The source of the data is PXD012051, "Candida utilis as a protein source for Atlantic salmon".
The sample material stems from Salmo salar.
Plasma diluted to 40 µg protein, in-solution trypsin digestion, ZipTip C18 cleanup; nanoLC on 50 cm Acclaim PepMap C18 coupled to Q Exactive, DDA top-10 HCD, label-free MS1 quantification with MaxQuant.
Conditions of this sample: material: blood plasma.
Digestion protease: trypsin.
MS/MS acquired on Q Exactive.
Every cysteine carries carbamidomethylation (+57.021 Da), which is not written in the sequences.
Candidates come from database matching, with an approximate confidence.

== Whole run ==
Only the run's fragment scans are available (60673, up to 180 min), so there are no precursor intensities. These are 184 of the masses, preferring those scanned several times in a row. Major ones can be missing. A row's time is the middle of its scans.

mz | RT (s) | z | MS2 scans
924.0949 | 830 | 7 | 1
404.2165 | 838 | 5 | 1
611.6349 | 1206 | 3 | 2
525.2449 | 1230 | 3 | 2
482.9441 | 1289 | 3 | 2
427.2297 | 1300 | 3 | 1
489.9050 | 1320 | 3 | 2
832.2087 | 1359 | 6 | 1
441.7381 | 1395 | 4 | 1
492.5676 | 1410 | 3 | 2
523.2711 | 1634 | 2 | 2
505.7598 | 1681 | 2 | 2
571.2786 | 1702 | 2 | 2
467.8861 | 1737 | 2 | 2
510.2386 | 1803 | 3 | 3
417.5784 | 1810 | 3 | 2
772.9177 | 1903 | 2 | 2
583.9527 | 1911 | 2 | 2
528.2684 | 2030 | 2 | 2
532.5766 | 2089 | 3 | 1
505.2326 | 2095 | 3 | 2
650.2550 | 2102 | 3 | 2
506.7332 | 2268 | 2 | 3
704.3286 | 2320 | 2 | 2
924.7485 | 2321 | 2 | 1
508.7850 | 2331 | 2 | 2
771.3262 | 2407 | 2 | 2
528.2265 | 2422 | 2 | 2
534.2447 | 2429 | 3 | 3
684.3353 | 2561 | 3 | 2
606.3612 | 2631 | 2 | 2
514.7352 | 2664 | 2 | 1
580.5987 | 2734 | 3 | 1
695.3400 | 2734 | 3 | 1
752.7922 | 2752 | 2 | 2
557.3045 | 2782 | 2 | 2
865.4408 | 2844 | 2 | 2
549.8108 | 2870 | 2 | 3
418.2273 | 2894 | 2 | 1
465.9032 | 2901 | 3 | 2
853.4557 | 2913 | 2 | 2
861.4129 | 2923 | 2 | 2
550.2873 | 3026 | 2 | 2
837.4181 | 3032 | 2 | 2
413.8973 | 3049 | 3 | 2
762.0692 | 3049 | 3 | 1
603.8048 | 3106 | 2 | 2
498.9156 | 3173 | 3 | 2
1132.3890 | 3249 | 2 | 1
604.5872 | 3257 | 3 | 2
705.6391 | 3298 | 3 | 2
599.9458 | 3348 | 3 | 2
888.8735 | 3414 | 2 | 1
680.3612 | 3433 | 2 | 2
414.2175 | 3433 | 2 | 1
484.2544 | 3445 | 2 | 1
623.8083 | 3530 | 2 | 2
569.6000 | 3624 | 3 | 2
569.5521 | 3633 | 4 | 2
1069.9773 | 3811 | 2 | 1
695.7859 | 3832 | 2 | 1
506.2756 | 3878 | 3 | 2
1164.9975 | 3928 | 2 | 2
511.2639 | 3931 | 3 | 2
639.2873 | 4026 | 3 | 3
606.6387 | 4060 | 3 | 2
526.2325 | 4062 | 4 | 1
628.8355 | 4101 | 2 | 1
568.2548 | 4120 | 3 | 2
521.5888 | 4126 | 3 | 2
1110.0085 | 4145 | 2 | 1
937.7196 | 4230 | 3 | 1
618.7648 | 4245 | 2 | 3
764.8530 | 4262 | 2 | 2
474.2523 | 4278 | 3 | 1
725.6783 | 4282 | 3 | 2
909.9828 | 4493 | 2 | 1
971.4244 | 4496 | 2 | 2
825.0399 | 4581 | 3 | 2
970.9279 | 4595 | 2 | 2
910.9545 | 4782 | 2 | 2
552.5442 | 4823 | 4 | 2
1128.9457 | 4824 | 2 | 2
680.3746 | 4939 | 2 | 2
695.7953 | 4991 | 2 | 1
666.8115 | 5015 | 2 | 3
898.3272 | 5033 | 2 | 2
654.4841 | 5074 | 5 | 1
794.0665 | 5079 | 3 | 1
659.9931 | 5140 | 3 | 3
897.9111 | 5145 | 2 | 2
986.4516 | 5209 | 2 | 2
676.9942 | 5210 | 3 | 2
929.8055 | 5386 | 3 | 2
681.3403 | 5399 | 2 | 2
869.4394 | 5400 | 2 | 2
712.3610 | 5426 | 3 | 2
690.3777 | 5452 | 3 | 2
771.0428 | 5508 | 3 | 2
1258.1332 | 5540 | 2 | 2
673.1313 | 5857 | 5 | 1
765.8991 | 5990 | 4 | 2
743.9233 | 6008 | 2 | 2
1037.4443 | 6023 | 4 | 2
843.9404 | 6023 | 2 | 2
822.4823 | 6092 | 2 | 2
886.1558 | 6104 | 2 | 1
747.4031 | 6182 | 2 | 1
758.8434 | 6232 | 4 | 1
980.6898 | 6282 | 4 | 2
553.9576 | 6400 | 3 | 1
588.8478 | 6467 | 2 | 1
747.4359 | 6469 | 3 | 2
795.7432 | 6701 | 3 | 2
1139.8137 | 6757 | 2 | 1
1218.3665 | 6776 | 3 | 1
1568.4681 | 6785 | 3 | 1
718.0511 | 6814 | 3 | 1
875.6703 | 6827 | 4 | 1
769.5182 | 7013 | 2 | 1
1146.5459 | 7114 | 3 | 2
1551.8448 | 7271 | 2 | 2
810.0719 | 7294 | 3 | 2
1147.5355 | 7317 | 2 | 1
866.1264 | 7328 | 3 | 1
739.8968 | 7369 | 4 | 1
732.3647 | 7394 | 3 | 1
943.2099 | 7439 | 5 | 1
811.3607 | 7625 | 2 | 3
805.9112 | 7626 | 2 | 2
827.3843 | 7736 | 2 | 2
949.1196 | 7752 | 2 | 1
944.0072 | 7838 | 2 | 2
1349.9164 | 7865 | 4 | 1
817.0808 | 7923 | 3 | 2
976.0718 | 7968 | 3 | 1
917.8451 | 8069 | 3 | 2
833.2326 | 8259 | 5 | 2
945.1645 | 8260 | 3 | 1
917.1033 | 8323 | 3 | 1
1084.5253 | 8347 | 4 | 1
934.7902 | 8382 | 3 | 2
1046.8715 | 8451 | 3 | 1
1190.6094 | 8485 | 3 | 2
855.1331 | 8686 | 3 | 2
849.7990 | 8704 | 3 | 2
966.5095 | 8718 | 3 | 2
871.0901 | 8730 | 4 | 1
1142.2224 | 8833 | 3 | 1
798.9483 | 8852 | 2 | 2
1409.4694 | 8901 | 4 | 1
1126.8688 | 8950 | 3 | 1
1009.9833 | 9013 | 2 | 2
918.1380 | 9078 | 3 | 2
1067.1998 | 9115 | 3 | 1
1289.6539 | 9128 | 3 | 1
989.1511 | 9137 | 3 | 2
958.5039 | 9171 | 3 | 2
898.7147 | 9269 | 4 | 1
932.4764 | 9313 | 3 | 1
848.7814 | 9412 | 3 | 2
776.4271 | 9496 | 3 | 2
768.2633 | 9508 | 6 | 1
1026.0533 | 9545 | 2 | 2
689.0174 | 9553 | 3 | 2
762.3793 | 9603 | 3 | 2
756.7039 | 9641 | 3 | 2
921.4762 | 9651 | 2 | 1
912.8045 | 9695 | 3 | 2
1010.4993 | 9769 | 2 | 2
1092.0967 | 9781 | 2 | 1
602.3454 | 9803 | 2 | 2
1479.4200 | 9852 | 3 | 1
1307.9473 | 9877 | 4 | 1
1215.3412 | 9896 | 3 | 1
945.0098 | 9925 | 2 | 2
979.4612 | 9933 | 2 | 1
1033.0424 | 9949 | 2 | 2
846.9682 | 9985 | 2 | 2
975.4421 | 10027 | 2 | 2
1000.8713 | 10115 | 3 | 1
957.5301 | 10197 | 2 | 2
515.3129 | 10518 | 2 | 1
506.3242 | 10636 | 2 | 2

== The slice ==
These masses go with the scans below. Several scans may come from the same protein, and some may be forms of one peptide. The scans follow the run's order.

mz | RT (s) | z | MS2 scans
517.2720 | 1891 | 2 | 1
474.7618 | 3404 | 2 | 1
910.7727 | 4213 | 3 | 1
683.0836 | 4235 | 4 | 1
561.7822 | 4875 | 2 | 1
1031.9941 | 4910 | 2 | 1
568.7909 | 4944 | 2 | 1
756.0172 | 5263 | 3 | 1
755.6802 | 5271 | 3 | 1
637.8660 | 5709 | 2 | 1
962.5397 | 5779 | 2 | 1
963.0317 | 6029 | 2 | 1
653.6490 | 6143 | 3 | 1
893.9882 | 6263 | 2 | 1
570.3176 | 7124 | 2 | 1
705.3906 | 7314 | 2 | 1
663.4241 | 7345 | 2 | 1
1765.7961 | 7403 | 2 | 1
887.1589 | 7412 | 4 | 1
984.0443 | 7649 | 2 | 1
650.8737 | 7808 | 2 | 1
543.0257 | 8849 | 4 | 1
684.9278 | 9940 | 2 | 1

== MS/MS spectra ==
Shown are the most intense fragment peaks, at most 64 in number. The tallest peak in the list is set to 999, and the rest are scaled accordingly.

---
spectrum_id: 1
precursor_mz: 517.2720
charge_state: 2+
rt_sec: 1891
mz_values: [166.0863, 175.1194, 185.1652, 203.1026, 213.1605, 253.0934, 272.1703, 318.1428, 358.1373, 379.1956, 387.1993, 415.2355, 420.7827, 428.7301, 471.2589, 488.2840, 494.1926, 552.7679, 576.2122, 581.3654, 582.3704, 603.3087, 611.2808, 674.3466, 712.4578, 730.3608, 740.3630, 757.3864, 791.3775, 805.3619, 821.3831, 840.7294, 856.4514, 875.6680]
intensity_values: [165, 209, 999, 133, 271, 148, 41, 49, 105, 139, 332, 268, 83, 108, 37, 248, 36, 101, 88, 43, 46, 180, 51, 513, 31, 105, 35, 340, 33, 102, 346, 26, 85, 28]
Assignments:
mz,ion
488.2840,y4
603.3087,y5 +D
674.3466,y6 +A
821.3831,y7 +M[Oxidation]
213.1605,b2 +IV
471.2589,y4-17
757.3864,y7-64
856.4514,y8-64
185.1652,a2
358.1373,int(DNQ)
Plausible peptides:
#1 IVM[Oxidation]ADNQVK (confidence 0.98)

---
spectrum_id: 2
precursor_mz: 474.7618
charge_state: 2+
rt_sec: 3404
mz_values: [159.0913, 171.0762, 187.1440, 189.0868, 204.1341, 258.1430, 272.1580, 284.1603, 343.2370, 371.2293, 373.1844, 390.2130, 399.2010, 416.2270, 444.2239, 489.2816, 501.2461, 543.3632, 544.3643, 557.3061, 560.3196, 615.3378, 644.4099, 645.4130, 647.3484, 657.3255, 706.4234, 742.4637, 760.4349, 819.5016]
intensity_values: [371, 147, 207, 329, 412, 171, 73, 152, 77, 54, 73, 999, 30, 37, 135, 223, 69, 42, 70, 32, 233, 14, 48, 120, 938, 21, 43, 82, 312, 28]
Assignments:
mz,ion
204.1341,y2 +GK
390.2130,y3 +W
489.2816,y4 +V
560.3196,y5 +A
647.3484,y6 +S
760.4349,y7 +I
189.0868,b2 +ST
373.1844,y3-17
171.0762,b2-18
284.1603,b3-18
258.1430,int(SAV)
272.1580,int(ISA)
371.2293,int(ISAV)
444.2239,int(SAVW)
159.0913,immonium W
Plausible peptides:
#1 STISAVWGK (confidence 0.99)

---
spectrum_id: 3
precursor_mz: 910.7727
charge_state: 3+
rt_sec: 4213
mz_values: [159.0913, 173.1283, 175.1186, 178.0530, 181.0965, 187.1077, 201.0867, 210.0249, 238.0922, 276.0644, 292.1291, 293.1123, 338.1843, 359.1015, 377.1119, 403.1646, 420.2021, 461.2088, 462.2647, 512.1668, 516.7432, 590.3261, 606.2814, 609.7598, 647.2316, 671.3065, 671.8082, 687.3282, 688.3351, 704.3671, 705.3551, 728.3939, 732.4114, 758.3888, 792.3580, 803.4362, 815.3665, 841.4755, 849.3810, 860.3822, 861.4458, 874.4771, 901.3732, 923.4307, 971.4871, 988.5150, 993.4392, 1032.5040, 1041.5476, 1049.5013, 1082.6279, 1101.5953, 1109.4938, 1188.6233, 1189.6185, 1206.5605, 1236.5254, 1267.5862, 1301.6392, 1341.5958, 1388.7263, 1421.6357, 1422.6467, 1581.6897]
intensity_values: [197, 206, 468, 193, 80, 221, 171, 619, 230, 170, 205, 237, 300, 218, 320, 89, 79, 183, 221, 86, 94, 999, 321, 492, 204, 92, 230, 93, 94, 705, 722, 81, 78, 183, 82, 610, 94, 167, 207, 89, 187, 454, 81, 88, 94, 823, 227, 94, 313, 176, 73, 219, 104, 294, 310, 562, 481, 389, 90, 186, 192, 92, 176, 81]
Assignments:
mz,ion
175.1186,y1 +R
462.2647,y4 +SSL
590.3261,y6 +GA
704.3671,y7 +N
803.4362,y8 +V
874.4771,y9 +A
988.5150,y10 +N
1101.5953,y11 +L
1188.6233,y12 +S
1388.7263,y14 +AE
338.1843,b3 +SLH
758.3888,b6 +KYE
1049.5013,b8 +YQ
1341.5958,b10 +YE
671.3065,b10^2
971.4871,y10-17
516.7432,b8-17^2
173.1283,a2
671.8082,b10^2 13C
1189.6185,y12 13C
Plausible peptides:
#1 SLHKYEYQYEAESLNAVNGASSLR as its M+1 isotope (confidence 0.80)
#2 anything else (confidence 0.20)

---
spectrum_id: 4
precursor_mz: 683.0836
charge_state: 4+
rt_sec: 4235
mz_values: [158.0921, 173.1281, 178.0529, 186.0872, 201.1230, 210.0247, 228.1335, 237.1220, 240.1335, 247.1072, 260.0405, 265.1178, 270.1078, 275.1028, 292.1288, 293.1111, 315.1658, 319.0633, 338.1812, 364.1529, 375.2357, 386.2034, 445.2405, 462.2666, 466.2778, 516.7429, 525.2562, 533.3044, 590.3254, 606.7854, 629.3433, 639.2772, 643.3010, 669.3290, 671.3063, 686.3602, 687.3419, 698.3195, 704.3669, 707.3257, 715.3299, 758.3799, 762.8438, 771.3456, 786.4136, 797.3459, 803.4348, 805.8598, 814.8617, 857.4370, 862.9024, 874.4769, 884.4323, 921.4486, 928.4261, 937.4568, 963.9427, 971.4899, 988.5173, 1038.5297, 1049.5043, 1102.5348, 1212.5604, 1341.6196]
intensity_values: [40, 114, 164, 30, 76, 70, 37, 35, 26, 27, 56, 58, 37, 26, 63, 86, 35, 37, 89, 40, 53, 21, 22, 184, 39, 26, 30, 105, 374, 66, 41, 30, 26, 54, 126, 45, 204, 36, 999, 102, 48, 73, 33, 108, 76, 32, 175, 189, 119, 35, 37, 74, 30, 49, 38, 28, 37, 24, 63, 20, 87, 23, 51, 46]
Assignments:
mz,ion
375.2357,y3 +SLR
462.2666,y4 +S
533.3044,y5 +A
590.3254,y6 +G
704.3669,y7 +N
803.4348,y8 +V
874.4769,y9 +A
988.5173,y10 +N
201.1230,b2 +SL
338.1812,b3 +H
466.2778,b4 +K
629.3433,b5 +Y
758.3799,b6 +E
921.4486,b7 +Y
1049.5043,b8 +Q
525.2562,b8^2
1212.5604,b9 +Y
606.7854,b9^2
1341.6196,b10 +E
671.3063,b10^2
771.3456,b12^2 +AE
814.8617,b13^2 +S
928.4261,b15^2 +LN
963.9427,b16^2 +A
158.0921,y1-17
445.2405,y4-17
686.3602,y7-18
687.3419,y7-17
786.4136,y8-17
857.4370,y9-17
971.4899,y10-17
516.7429,b8-17^2
698.3195,b11-17^2
762.8438,b12-17^2
805.8598,b13-18^2
862.9024,b14-17^2
173.1281,a2
186.0872,int(NA)
228.1335,int(LN)
265.1178,int(YE-28)
275.1028,int(YE-18)
292.1288,int(YQ)
293.1111,int(YE)
315.1658,int(SLN)
364.1529,int(YEA)
386.2034,int(SLNA)
Plausible peptides:
#1 SLHKYEYQYEAESLNAVNGASSLR (confidence 0.99)

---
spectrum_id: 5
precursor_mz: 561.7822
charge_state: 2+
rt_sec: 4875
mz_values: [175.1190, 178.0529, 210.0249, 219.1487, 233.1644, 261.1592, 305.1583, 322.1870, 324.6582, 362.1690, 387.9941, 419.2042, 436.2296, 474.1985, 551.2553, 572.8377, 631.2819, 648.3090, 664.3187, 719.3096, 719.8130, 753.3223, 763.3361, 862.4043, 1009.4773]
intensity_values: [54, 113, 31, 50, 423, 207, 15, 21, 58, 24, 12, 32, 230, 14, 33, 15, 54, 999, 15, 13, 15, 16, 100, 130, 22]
Assignments:
mz,ion
175.1190,y1 +R
322.1870,y2 +F
436.2296,y3 +N
551.2553,y4 +D
648.3090,y5 +P
324.6582,y5^2
763.3361,y6 +D
862.4043,y7 +V
1009.4773,y8 +F
261.1592,b2 +LF
305.1583,y2-17
419.2042,y3-17
631.2819,y5-17
233.1644,a2
362.1690,int(FVD)
474.1985,int(PDNF)
Plausible peptides:
#1 LFVDPDNFR (confidence 0.99)

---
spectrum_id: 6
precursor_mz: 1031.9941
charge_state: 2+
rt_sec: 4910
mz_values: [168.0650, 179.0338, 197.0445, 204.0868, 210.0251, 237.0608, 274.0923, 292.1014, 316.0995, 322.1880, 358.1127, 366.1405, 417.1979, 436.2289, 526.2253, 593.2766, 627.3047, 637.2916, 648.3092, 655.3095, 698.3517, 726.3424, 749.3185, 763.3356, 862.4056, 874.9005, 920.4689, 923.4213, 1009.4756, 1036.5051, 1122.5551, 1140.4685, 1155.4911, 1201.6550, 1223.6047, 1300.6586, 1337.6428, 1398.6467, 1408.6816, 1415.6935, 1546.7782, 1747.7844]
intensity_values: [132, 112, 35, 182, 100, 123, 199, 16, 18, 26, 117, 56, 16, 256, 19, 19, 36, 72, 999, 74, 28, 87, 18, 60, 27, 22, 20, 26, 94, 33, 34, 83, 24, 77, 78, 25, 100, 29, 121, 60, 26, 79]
Against scan 5, this peptide measures about 940.42 Da heavier. Recurring here: that scan's y2, y3, y5, y6, y7 and y8.
Assignments:
mz,ion
322.1880,y2 +FR
436.2289,y3 +N
648.3092,y5 +PD
763.3356,y6 +D
862.4056,y7 +V
1009.4756,y8 +F
1122.5551,y9 +L
1223.6047,y10 +T
1337.6428,y11 +N
1408.6816,y12 +A
417.1979,b4
655.3095,b6 +TH
726.3424,b7 +A
1300.6586,b12
1415.6935,b13 +D
637.2916,b6-18
923.4213,b9-18
1036.5051,b10-18
1398.6467,b13-17
698.3517,a7
Plausible peptides:
#1 SLSETHANTLFVDPDNFR (confidence 0.99)

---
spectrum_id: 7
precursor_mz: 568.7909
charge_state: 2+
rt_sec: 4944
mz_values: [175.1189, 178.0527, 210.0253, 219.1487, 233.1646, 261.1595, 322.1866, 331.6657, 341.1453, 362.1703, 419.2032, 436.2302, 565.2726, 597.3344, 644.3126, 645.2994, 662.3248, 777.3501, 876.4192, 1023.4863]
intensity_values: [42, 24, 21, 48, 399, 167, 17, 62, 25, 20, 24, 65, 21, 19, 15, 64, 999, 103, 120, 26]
Assignments:
mz,ion
175.1189,y1 +R
322.1866,y2 +F
436.2302,y3 +N
565.2726,y4 +E
662.3248,y5 +P
331.6657,y5^2
777.3501,y6 +D
876.4192,y7 +V
1023.4863,y8 +F
261.1595,b2 +LF
419.2032,y3-17
644.3126,y5-18
645.2994,y5-17
233.1646,a2
341.1453,int(PEN)
362.1703,int(FVD)
Plausible peptides:
#1 LFVDPENFR (confidence 0.99)

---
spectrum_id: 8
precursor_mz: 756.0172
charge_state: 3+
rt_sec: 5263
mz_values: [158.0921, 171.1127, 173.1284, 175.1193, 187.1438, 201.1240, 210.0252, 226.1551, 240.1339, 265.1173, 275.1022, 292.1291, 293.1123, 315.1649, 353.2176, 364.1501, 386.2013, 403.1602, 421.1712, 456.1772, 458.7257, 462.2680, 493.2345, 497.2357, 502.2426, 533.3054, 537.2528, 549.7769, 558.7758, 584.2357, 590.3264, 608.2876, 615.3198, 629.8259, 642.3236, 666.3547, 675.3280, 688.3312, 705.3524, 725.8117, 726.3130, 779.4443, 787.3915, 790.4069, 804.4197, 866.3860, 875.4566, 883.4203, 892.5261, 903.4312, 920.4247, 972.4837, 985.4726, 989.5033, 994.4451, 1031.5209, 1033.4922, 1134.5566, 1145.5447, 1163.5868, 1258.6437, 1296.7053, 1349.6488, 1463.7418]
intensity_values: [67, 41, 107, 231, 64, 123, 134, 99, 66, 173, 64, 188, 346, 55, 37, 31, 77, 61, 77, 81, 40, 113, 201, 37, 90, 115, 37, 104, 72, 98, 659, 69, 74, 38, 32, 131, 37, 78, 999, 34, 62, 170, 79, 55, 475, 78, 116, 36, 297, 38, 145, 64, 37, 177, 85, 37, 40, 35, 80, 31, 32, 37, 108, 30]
Assignments:
mz,ion
175.1193,y1 +R
462.2680,y4 +SSL
533.3054,y5 +A
590.3264,y6 +G
705.3524,y7 +N[Deamidated]
804.4197,y8 +V
875.4566,y9 +A
989.5033,y10 +N
293.1123,b2 +YE
456.1772,b3 +Y
584.2357,b4 +Q
158.0921,y1-17
688.3312,y7-17
787.3915,y8-17
972.4837,y10-17
275.1022,b2-18
265.1173,a2
171.1127,int(AV)
173.1284,int(SL-28)
201.1240,int(SL)
292.1291,int(YQ)
315.1649,int(SLN)
364.1501,int(YEA)
386.2013,int(SLNA)
403.1602,int(EYQ-18)
421.1712,int(EYQ)
Plausible peptides:
#1 YEYQYEAESLNAVN[Deamidated]GASSLR as its M+1 isotope (confidence 0.90)

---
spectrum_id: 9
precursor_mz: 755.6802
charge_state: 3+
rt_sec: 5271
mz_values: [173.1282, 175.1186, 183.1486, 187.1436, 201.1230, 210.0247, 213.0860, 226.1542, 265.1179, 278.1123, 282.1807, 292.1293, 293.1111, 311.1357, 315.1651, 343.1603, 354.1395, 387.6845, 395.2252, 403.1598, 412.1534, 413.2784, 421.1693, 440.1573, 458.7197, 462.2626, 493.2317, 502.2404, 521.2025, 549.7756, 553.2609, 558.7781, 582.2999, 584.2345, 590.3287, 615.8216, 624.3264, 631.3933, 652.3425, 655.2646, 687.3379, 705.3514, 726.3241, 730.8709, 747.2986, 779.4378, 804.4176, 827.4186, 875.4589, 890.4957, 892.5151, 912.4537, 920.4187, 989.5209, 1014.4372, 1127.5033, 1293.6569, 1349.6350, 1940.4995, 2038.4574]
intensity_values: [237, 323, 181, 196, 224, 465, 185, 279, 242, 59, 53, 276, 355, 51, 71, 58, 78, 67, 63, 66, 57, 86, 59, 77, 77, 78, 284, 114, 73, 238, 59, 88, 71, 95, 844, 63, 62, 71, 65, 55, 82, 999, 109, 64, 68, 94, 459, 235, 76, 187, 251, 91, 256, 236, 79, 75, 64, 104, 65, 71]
Assignments:
mz,ion
175.1186,y1 +R
462.2626,y4 +SSL
590.3287,y6 +GA
705.3514,y7 +N[Deamidated]
804.4176,y8 +V
875.4589,y9 +A
293.1111,b2 +YE
584.2345,b4 +YQ
747.2986,b5 +Y
687.3379,y7-18
265.1179,a2
315.1651,int(SLN)
343.1603,int(AVN[Deamidated]G)
403.1598,int(EYQ-18)
421.1693,int(EYQ)
Plausible peptides:
#1 YEYQYEAESLNAVN[Deamidated]GASSLR (confidence 0.90)

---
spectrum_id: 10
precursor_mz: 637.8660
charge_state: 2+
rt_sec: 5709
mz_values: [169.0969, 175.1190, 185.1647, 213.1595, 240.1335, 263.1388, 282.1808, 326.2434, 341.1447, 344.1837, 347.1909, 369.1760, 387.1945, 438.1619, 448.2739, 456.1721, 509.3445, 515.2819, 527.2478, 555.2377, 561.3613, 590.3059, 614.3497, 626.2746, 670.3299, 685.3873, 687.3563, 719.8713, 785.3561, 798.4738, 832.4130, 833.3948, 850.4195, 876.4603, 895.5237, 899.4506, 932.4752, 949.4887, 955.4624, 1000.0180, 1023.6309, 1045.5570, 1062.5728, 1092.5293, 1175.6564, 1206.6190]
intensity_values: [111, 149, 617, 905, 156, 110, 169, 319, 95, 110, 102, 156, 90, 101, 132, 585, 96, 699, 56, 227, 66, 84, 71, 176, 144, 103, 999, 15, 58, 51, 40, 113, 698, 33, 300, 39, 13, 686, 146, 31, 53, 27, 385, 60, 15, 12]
Assignments:
mz,ion
175.1190,y1 +R
590.3059,y4 +WTQ
687.3563,y5 +P
344.1837,y5^2
850.4195,y6 +Y
949.4887,y7 +V
1062.5728,y8 +I
1175.6564,y9 +L
213.1595,b2 +VL
326.2434,b3 +I
387.1945,y3-17
670.3299,y5-17
832.4130,y6-18
833.3948,y6-17
185.1647,a2
263.1388,int(VY)
Plausible peptides:
#1 VLIVYPWTQR (confidence 0.99)

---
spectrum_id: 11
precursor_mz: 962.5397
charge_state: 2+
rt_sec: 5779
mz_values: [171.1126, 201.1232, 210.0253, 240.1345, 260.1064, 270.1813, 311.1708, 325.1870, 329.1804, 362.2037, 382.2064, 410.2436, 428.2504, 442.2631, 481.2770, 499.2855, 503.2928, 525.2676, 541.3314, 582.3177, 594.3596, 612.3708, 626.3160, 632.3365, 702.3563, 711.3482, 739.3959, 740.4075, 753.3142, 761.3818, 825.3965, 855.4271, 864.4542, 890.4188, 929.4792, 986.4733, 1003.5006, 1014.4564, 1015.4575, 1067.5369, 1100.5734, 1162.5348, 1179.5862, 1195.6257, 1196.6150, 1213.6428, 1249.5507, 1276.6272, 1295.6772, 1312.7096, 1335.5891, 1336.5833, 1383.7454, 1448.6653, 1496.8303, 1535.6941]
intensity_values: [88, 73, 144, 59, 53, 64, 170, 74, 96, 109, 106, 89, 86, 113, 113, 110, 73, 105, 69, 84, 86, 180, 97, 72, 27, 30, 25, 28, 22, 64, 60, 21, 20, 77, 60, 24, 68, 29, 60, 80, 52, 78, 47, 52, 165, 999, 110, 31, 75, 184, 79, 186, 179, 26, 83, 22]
Assignments:
mz,ion
503.2928,y4
632.3365,y5 +E
761.3818,y6 +E
890.4188,y7 +E
1003.5006,y8 +L
1213.6428,y10 +PL
1312.7096,y11 +V
1383.7454,y12 +A
1496.8303,y13 +L
171.1126,b2 +GI
270.1813,b3 +V
428.2504,b5 +SA
541.3314,b6 +L
612.3708,b7 +A
986.4733,y8-17
1195.6257,y10-18
1196.6150,y10-17
1295.6772,y11-17
740.4075,y13-17^2
410.2436,b5-18
594.3596,b7-18
Plausible peptides:
#1 GIVSALAVPLLEEENNKK (confidence 0.99)
Likely co-fragmented peptide: LDGTSLSSFCDLTYGGTK, 2+, precursor 961.45. Ions: y4 362.2037, y5 525.2676, y6 626.3160, y7 739.3959, y9 1014.4564, y12 1335.5891, y13 1448.6653, y14 1535.6941

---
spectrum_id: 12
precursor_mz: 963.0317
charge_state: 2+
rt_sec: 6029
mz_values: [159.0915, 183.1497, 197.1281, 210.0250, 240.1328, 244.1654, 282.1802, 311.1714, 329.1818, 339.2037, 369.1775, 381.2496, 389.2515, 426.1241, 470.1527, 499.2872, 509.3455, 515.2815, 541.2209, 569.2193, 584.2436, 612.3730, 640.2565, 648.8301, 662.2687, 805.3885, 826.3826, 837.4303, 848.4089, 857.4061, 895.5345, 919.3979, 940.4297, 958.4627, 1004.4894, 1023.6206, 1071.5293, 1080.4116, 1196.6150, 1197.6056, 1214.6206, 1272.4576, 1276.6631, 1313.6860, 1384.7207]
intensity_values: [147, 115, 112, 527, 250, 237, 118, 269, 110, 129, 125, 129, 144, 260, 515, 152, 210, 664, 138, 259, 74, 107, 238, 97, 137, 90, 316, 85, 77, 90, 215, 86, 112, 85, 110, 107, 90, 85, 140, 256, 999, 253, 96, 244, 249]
Compared with scan 11, this peptide measures about 0.98 Da heavier. Shared peaks include scan 11's b7. Moved by the same mass: that scan's y8 to 1004.4894, y10 to 1214.6206, y11 to 1313.6860, y12 to 1384.7207.
Assignments:
mz,ion
389.2515,y3 +NKK
1004.4894,y8
1214.6206,y10 +PL
1313.6860,y11 +V
1384.7207,y12 +A
612.3730,b7
1196.6150,y10-18
1197.6056,y10-17
648.8301,y11-17^2
339.2037,b4-18
381.2496,int(LAVP)
Plausible peptides:
#1 GIVSALAVPLLEEEN[Deamidated]NKK (confidence 0.80)
#2 anything else (confidence 0.20)

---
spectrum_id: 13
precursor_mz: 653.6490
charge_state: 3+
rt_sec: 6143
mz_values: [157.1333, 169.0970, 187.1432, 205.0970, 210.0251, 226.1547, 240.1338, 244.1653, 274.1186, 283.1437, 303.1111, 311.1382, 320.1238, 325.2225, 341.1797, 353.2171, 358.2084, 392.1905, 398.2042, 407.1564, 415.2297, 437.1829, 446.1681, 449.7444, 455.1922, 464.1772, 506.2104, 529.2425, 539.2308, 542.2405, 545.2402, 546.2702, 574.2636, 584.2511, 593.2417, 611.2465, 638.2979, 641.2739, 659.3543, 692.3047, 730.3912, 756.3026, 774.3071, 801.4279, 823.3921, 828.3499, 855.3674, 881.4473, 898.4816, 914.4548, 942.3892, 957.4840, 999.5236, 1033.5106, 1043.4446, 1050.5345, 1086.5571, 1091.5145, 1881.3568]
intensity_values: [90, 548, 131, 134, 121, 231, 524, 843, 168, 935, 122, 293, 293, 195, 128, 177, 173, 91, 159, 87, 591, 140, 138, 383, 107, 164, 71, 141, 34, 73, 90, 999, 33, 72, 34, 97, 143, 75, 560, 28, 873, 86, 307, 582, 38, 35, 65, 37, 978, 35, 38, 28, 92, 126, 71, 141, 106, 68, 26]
Assignments:
mz,ion
244.1653,y2 +PK
358.2084,y3 +N
415.2297,y4 +G
546.2702,y5 +M
659.3543,y6 +I
730.3912,y7 +A
801.4279,y8 +A
898.4816,y9 +P
449.7444,y9^2
999.5236,y10 +T
1086.5571,y11 +S
311.1382,b2 +YF
455.1922,b4 +GS
774.3071,b7 +FGD
226.1547,y2-18
341.1797,y3-17
398.2042,y4-17
529.2425,y5-17
881.4473,y9-17
437.1829,b4-18
584.2511,b5-18
641.2739,b6-18
756.3026,b7-18
855.3674,b8-18
1043.4446,b10-18
283.1437,a2
169.0970,int(PA)
205.0970,int(FG)
240.1338,int(PAA)
303.1111,int(MGN)
320.1238,int(FGD)
353.2171,int(PAAI)
407.1564,int(SFGD)
Plausible peptides:
#1 YFGSFGDVSTPAAIMGNPK (confidence 0.99)

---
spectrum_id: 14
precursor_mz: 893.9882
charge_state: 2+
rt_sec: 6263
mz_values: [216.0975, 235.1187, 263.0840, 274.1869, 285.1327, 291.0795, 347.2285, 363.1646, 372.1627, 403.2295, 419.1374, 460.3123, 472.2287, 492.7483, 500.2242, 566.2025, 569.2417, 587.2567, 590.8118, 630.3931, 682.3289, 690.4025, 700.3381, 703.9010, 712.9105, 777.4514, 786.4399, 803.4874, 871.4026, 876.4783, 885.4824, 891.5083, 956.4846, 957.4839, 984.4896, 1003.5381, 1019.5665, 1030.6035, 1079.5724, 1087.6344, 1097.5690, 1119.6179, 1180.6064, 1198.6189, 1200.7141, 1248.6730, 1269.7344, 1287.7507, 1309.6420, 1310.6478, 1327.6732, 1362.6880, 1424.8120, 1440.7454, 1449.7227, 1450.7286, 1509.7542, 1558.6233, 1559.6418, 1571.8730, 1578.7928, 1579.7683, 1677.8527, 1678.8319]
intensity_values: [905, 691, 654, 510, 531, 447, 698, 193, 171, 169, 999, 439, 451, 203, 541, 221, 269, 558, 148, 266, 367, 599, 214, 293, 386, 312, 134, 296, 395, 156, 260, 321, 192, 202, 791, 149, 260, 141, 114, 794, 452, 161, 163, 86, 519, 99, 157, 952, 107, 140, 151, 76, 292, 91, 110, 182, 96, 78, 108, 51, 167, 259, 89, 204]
Assignments:
mz,ion
347.2285,y3 +SLK
460.3123,y4 +L
690.4025,y6 +TE
803.4874,y7 +I
1030.6035,y9 +NL
1087.6344,y10 +G
1200.7141,y11 +L
1287.7507,y12 +S
1424.8120,y13 +H
712.9105,y13^2
1571.8730,y14 +F
786.4399,y14^2
216.0975,b2 +SQ
363.1646,b3 +F
500.2242,b4 +H
587.2567,b5 +S
700.3381,b6 +L
871.4026,b8 +GN
984.4896,b9 +L
492.7483,b9^2
1097.5690,b10 +I
1198.6189,b11 +T
1327.6732,b12 +E
1440.7454,b13 +L
1269.7344,y12-18
703.9010,y13-18^2
569.2417,b5-18
682.3289,b6-18
1079.5724,b10-18
1180.6064,b11-18
590.8118,b11-18^2
1309.6420,b12-18
1310.6478,b12-17
1509.7542,b14-18
472.2287,a4
885.4824,p-17^2
285.1327,int(FH)
Plausible peptides:
#1 SQFHSLGNLITELSLK (confidence 0.99)

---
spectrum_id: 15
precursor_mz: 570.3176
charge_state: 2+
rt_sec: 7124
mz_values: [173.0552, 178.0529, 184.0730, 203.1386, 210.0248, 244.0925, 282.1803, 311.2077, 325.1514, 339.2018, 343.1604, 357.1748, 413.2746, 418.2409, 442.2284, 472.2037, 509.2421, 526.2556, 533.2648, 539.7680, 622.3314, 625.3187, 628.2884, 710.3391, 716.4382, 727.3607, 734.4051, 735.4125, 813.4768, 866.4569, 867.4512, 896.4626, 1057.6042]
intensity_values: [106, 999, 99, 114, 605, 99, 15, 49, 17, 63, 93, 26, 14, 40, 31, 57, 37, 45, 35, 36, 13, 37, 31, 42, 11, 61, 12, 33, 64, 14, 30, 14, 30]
Assignments:
mz,ion
203.1386,y2 +AL
413.2746,y4 +PL
442.2284,b4
727.3607,b7 +EVG
710.3391,b7-17
Plausible peptides:
#1 VDINEVGPLAL (confidence 0.70)
#2 anything else (confidence 0.30)

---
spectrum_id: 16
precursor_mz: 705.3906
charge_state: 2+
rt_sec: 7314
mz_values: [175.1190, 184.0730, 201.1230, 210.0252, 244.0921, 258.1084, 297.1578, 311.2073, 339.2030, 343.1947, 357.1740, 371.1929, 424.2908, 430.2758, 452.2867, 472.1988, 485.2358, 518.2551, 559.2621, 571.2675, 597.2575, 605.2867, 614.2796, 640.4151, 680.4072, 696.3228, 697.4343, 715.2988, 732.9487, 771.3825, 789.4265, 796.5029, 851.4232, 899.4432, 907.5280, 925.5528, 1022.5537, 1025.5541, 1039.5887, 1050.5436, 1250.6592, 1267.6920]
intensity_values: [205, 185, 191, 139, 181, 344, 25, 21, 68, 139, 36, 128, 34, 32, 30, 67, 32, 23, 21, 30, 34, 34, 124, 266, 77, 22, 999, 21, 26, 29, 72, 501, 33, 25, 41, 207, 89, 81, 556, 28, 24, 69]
Assignments:
mz,ion
175.1190,y1 +R
430.2758,y4 +ALA
640.4151,y6 +PL
697.4343,y7 +G
796.5029,y8 +V
925.5528,y9 +E
1039.5887,y10 +N
1267.6920,y12 +DI
258.1084,b2 +[Carbamyl]-VD
371.1929,b3 +I
485.2358,b4 +N
614.2796,b5 +E
680.4072,y7-17
907.5280,y9-18
1022.5537,y10-17
597.2575,b5-17
696.3228,b6-17
343.1947,a3
244.0921,int(NE)
339.2030,int(GPLA)
357.1740,int(INE)
Plausible peptides:
#1 [Carbamyl]-VDINEVGPLALAR (confidence 0.85)
#2 anything else (confidence 0.15)

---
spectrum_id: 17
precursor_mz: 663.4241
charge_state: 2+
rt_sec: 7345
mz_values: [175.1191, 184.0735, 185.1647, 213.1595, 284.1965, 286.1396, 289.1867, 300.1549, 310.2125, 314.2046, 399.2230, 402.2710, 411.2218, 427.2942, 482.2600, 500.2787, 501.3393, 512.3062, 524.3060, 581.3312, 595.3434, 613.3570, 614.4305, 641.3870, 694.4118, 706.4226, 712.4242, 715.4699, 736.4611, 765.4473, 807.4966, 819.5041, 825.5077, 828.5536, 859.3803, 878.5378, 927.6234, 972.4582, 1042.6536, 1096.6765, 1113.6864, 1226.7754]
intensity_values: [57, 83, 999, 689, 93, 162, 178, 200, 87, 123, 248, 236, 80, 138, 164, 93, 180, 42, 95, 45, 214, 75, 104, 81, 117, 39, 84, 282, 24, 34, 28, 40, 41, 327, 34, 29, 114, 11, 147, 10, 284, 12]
Assignments:
mz,ion
289.1867,y3 +AAK
402.2710,y4 +I
501.3393,y5 +V
715.4699,y7 +TI
828.5536,y8 +L
927.6234,y9 +V
1042.6536,y10 +D
1113.6864,y11 +A
1226.7754,y12 +L
213.1595,b2 +VL
284.1965,b3 +A
399.2230,b4 +D
712.4242,b7 +VLT
825.5077,b8 +I
694.4118,b7-18
807.4966,b8-18
185.1647,a2
286.1396,int(ADV)
300.1549,int(LAD)
314.2046,int(VLT)
427.2942,int(VLTI)
Plausible peptides:
#1 VLADVLTIVIAAK (confidence 0.99)

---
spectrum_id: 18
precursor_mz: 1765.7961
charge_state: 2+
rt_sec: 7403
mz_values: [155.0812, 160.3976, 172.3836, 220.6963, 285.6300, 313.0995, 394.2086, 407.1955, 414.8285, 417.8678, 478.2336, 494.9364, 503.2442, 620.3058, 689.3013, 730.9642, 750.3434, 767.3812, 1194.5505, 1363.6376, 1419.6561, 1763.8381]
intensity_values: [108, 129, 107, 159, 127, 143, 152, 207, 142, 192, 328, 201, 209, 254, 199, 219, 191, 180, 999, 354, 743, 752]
Assignments:
mz,ion
407.1955,y3 +MEK
478.2336,y4 +A
620.3058,y6 +AA
767.3812,y7 +F
1194.5505,y12
1419.6561,y15 +GPA
750.3434,y7-17
689.3013,b7-18
155.0812,int(GP)
Plausible peptides:
#1 TTGCSLSEVVNMDAEGNPVFGPAPGSDAFAAAMEK as its M+3 isotope (confidence 0.55)
#2 anything else (confidence 0.45)

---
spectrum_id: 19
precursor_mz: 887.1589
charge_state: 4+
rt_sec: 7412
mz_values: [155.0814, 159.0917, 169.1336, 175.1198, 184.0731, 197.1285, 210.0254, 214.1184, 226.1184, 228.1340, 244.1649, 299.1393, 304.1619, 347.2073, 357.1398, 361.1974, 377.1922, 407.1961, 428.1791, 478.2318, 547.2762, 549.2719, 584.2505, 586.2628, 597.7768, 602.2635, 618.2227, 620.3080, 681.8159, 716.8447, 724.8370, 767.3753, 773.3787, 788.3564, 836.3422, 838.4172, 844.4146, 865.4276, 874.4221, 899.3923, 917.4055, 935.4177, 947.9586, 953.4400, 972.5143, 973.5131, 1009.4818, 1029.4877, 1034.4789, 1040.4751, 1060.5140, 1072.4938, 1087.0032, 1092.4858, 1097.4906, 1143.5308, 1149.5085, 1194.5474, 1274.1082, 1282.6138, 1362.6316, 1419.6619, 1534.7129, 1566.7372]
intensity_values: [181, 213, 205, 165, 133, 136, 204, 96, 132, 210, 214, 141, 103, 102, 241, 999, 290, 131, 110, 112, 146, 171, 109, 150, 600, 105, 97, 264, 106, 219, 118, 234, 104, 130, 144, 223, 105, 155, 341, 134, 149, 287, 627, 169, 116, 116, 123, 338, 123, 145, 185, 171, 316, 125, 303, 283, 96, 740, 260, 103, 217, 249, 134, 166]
Assignments:
mz,ion
407.1961,y3 +MEK
478.2318,y4 +A
549.2719,y5 +A
620.3080,y6 +A
767.3753,y7 +F
838.4172,y8 +A
953.4400,y9 +D
1040.4751,y10 +S
1097.4906,y11 +G
1194.5474,y12 +P
597.7768,y12^2
1362.6316,y14 +PA
681.8159,y14^2
1419.6619,y15 +G
1566.7372,y16 +F
836.3422,b8
935.4177,b9 +V
1034.4789,b10 +V
602.2635,b6-18
917.4055,b9-18
214.1184,int(AAA)
226.1184,int(GPA)
357.1398,int(PGSD)
428.1791,int(PGSDA)
Plausible peptides:
#1 TTGCSLSEVVNM[Oxidation]DAEGNPVFGPAPGSDAFAAAMEK as its M+2 isotope (confidence 0.45)
#2 TTGCSLSEVVN[Deamidated]M[Oxidation]DAEGNPVFGPAPGSDAFAAAMEK as its M+1 isotope (confidence 0.35)
#3 anything else (confidence 0.20)
The extra dalton could be deamidation or an isotope peak.

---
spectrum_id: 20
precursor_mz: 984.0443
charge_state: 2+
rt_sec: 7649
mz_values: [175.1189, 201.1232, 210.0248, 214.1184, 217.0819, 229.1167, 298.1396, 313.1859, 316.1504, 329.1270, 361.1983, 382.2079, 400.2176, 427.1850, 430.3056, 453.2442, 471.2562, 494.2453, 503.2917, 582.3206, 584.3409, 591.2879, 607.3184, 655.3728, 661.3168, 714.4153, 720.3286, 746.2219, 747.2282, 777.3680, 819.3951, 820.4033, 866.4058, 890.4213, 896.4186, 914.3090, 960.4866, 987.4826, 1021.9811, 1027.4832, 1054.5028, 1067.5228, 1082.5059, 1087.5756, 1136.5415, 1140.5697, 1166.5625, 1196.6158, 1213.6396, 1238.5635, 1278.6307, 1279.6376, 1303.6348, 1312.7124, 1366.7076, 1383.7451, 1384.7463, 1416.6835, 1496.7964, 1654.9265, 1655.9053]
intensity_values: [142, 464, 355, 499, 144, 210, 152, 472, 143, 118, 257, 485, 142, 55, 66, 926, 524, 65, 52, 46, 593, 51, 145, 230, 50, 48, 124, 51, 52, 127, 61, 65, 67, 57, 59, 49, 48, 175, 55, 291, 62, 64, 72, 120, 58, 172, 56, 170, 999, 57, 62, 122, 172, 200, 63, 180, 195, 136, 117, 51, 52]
Against scan 11, the neutral mass is about 43.01 Da heavier. Recurring here: that scan's y4, y7, y10, y11 and y12. Shifted by that mass: scan 11's b2 to 214.1184, b3 to 313.1859, b5 to 471.2562, b6 to 584.3409, b7 to 655.3728.
Assignments:
mz,ion
503.2917,y4
890.4213,y7 +EEE
1213.6396,y10 +PLL
607.3184,y10^2
1312.7124,y11 +V
1383.7451,y12 +A
214.1184,b2 +[Carbamyl]-GI
313.1859,b3 +V
400.2176,b4 +S
471.2562,b5 +A
584.3409,b6 +L
655.3728,b7 +A
1196.6158,y10-17
1366.7076,y12-17
382.2079,b4-18
453.2442,b5-18
1384.7463,y12 13C
Plausible peptides:
#1 [Carbamyl]-GIVSALAVPLLEEENNKK (confidence 0.90)

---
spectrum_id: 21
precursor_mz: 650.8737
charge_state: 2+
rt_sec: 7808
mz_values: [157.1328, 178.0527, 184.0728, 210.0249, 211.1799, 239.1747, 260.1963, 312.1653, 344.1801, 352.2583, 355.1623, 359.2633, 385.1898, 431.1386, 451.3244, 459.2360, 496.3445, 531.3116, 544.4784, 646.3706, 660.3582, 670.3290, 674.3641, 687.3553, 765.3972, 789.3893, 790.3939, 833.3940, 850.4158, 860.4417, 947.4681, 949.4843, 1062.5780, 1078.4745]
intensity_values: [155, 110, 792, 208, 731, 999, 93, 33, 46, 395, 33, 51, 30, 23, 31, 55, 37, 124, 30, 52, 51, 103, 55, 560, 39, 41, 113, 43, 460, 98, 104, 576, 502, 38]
Assignments:
mz,ion
687.3553,y5
344.1801,y5^2
850.4158,y6 +Y
949.4843,y7 +V
1062.5780,y8 +I
239.1747,b2 +[Delta:H(2)C(2)]-VL
352.2583,b3 +I
451.3244,b4 +V
670.3290,y5-17
833.3940,y6-17
211.1799,a2
Plausible peptides:
#1 [Delta:H(2)C(2)]-VLIVYPWTQR (confidence 0.35)
#2 anything else (confidence 0.65)

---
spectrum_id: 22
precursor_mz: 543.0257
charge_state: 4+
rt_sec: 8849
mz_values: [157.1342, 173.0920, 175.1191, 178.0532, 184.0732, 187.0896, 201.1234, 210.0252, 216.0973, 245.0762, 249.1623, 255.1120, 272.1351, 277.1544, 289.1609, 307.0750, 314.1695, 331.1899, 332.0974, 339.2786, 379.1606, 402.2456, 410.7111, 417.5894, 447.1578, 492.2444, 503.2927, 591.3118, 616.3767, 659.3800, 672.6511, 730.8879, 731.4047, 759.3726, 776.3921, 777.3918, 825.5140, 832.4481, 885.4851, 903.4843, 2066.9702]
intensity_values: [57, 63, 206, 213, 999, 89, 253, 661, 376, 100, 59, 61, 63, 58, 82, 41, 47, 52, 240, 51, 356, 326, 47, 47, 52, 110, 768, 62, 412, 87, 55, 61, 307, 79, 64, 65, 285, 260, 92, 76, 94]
Assignments:
mz,ion
175.1191,y1 +R
289.1609,y2 +N
402.2456,y3 +L
503.2927,y4 +T
616.3767,y5 +I
731.4047,y6 +D
832.4481,y7 +T
903.4843,y8 +A
216.0973,b2 +TN
379.1606,b3 +Y
492.2444,b4 +I
591.3118,b5 +V
776.3921,b7 +NA
272.1351,y2-17
885.4851,y8-18
759.3726,b7-17
173.0920,int(AT)
245.0762,int(ED)
277.1544,int(YI)
777.3918,b7 13C
Plausible peptides:
#1 TNYIVNAMEDIATDITLNR as its M+2 isotope (confidence 0.99)

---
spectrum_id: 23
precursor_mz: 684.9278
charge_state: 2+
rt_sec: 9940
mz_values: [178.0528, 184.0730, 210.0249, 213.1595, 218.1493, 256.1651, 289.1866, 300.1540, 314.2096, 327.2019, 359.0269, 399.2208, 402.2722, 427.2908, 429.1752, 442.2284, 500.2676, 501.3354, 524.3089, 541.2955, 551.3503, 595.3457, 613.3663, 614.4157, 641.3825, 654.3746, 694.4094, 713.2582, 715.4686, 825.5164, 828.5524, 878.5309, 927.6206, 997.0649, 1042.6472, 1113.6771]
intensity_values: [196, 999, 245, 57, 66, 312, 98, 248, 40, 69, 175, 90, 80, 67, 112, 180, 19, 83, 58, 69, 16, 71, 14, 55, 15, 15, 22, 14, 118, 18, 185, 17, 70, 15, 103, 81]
Compared with scan 17, the neutral mass is about 43.01 Da heavier. Shared peaks include that scan's y3, y4, y5, y7, y8, y9, y10 and y11. Moved by the same mass: that scan's b2 to 256.1651, b3 to 327.2019, b4 to 442.2284.
Assignments:
mz,ion
218.1493,y2 +AK
289.1866,y3 +A
402.2722,y4 +I
501.3354,y5 +V
614.4157,y6 +I
715.4686,y7 +T
828.5524,y8 +L
927.6206,y9 +V
1042.6472,y10 +D
1113.6771,y11 +A
256.1651,b2 +[Carbamyl]-VL
327.2019,b3 +A
442.2284,b4 +D
541.2955,b5 +V
654.3746,b6 +L
300.1540,int(LAD)
399.2208,int(LADV)
427.2908,int(VLTI)
Plausible peptides:
#1 [Carbamyl]-VLADVLTIVIAAK (confidence 0.85)
#2 anything else (confidence 0.15)

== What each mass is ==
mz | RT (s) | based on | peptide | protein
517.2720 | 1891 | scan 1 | IVM[Oxidation]ADNQVK | a variant or close relative of apobb.1
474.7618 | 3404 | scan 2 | STISAVWGK | HBB1 (or a close relative)
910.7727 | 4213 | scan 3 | SLHKYEYQYEAESLNAVNGASSLR as its M+1 isotope (uncertain) | apobb.1, if the peptide is right
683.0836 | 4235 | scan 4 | SLHKYEYQYEAESLNAVNGASSLR | apobb.1
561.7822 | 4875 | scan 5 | LFVDPDNFR | HBB1 (or a close relative)
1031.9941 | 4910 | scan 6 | SLSETHANTLFVDPDNFR | HBB1 (or a close relative)
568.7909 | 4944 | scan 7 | LFVDPENFR | a variant or close relative of HBB1
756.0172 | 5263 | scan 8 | YEYQYEAESLNAVN[Deamidated]GASSLR as its M+1 isotope | apobb.1
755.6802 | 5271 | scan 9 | YEYQYEAESLNAVN[Deamidated]GASSLR | apobb.1
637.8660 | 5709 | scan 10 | VLIVYPWTQR | HBB1 (or a close relative)
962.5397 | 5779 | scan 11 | GIVSALAVPLLEEENNKK | apobb.1
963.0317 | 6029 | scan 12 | GIVSALAVPLLEEEN[Deamidated]NKK (uncertain) | apobb.1, if the peptide is right
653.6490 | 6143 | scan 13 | YFGSFGDVSTPAAIMGNPK | HBB1 (or a close relative)
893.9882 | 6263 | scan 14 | SQFHSLGNLITELSLK | a variant or close relative of apobb.1
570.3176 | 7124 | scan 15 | VDINEVGPLAL (uncertain) | HBB1 (or a close relative), if the peptide is right
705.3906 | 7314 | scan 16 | [Carbamyl]-VDINEVGPLALAR | HBB1 (or a close relative)
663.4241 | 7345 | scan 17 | VLADVLTIVIAAK | HBB1 (or a close relative)
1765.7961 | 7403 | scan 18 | TTGCSLSEVVNMDAEGNPVFGPAPGSDAFAAAMEK as its M+3 isotope (uncertain) | apobb.1, if the peptide is right
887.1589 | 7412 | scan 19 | TTGCSLSEVVNM[Oxidation]DAEGNPVFGPAPGSDAFAAAMEK as its M+2 isotope (uncertain) | apobb.1
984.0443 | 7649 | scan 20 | [Carbamyl]-GIVSALAVPLLEEENNKK | apobb.1
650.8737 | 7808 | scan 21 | [Delta:H(2)C(2)]-VLIVYPWTQR (only a guess) | HBB1 (or a close relative), if the peptide is right
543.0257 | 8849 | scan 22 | TNYIVNAMEDIATDITLNR as its M+2 isotope | apobb.1
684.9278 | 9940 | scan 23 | [Carbamyl]-VLADVLTIVIAAK | HBB1 (or a close relative)

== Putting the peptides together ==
- Scans 1, 4, 8, 9, 11, 14, 19, 20 and 22: 7 peptides of Apolipoprotein B-100 isoform X1 (apobb.1, A0A1S3M8X5) or of its close relatives. Scans 3, 12 and 18 may belong here too.
- Scans 2, 5, 6, 7, 10, 13, 16, 17 and 23: 8 peptides of Hemoglobin subunit beta-1 (HBB1, C0H824) or of its close relatives. Scans 15 and 21 may belong here too.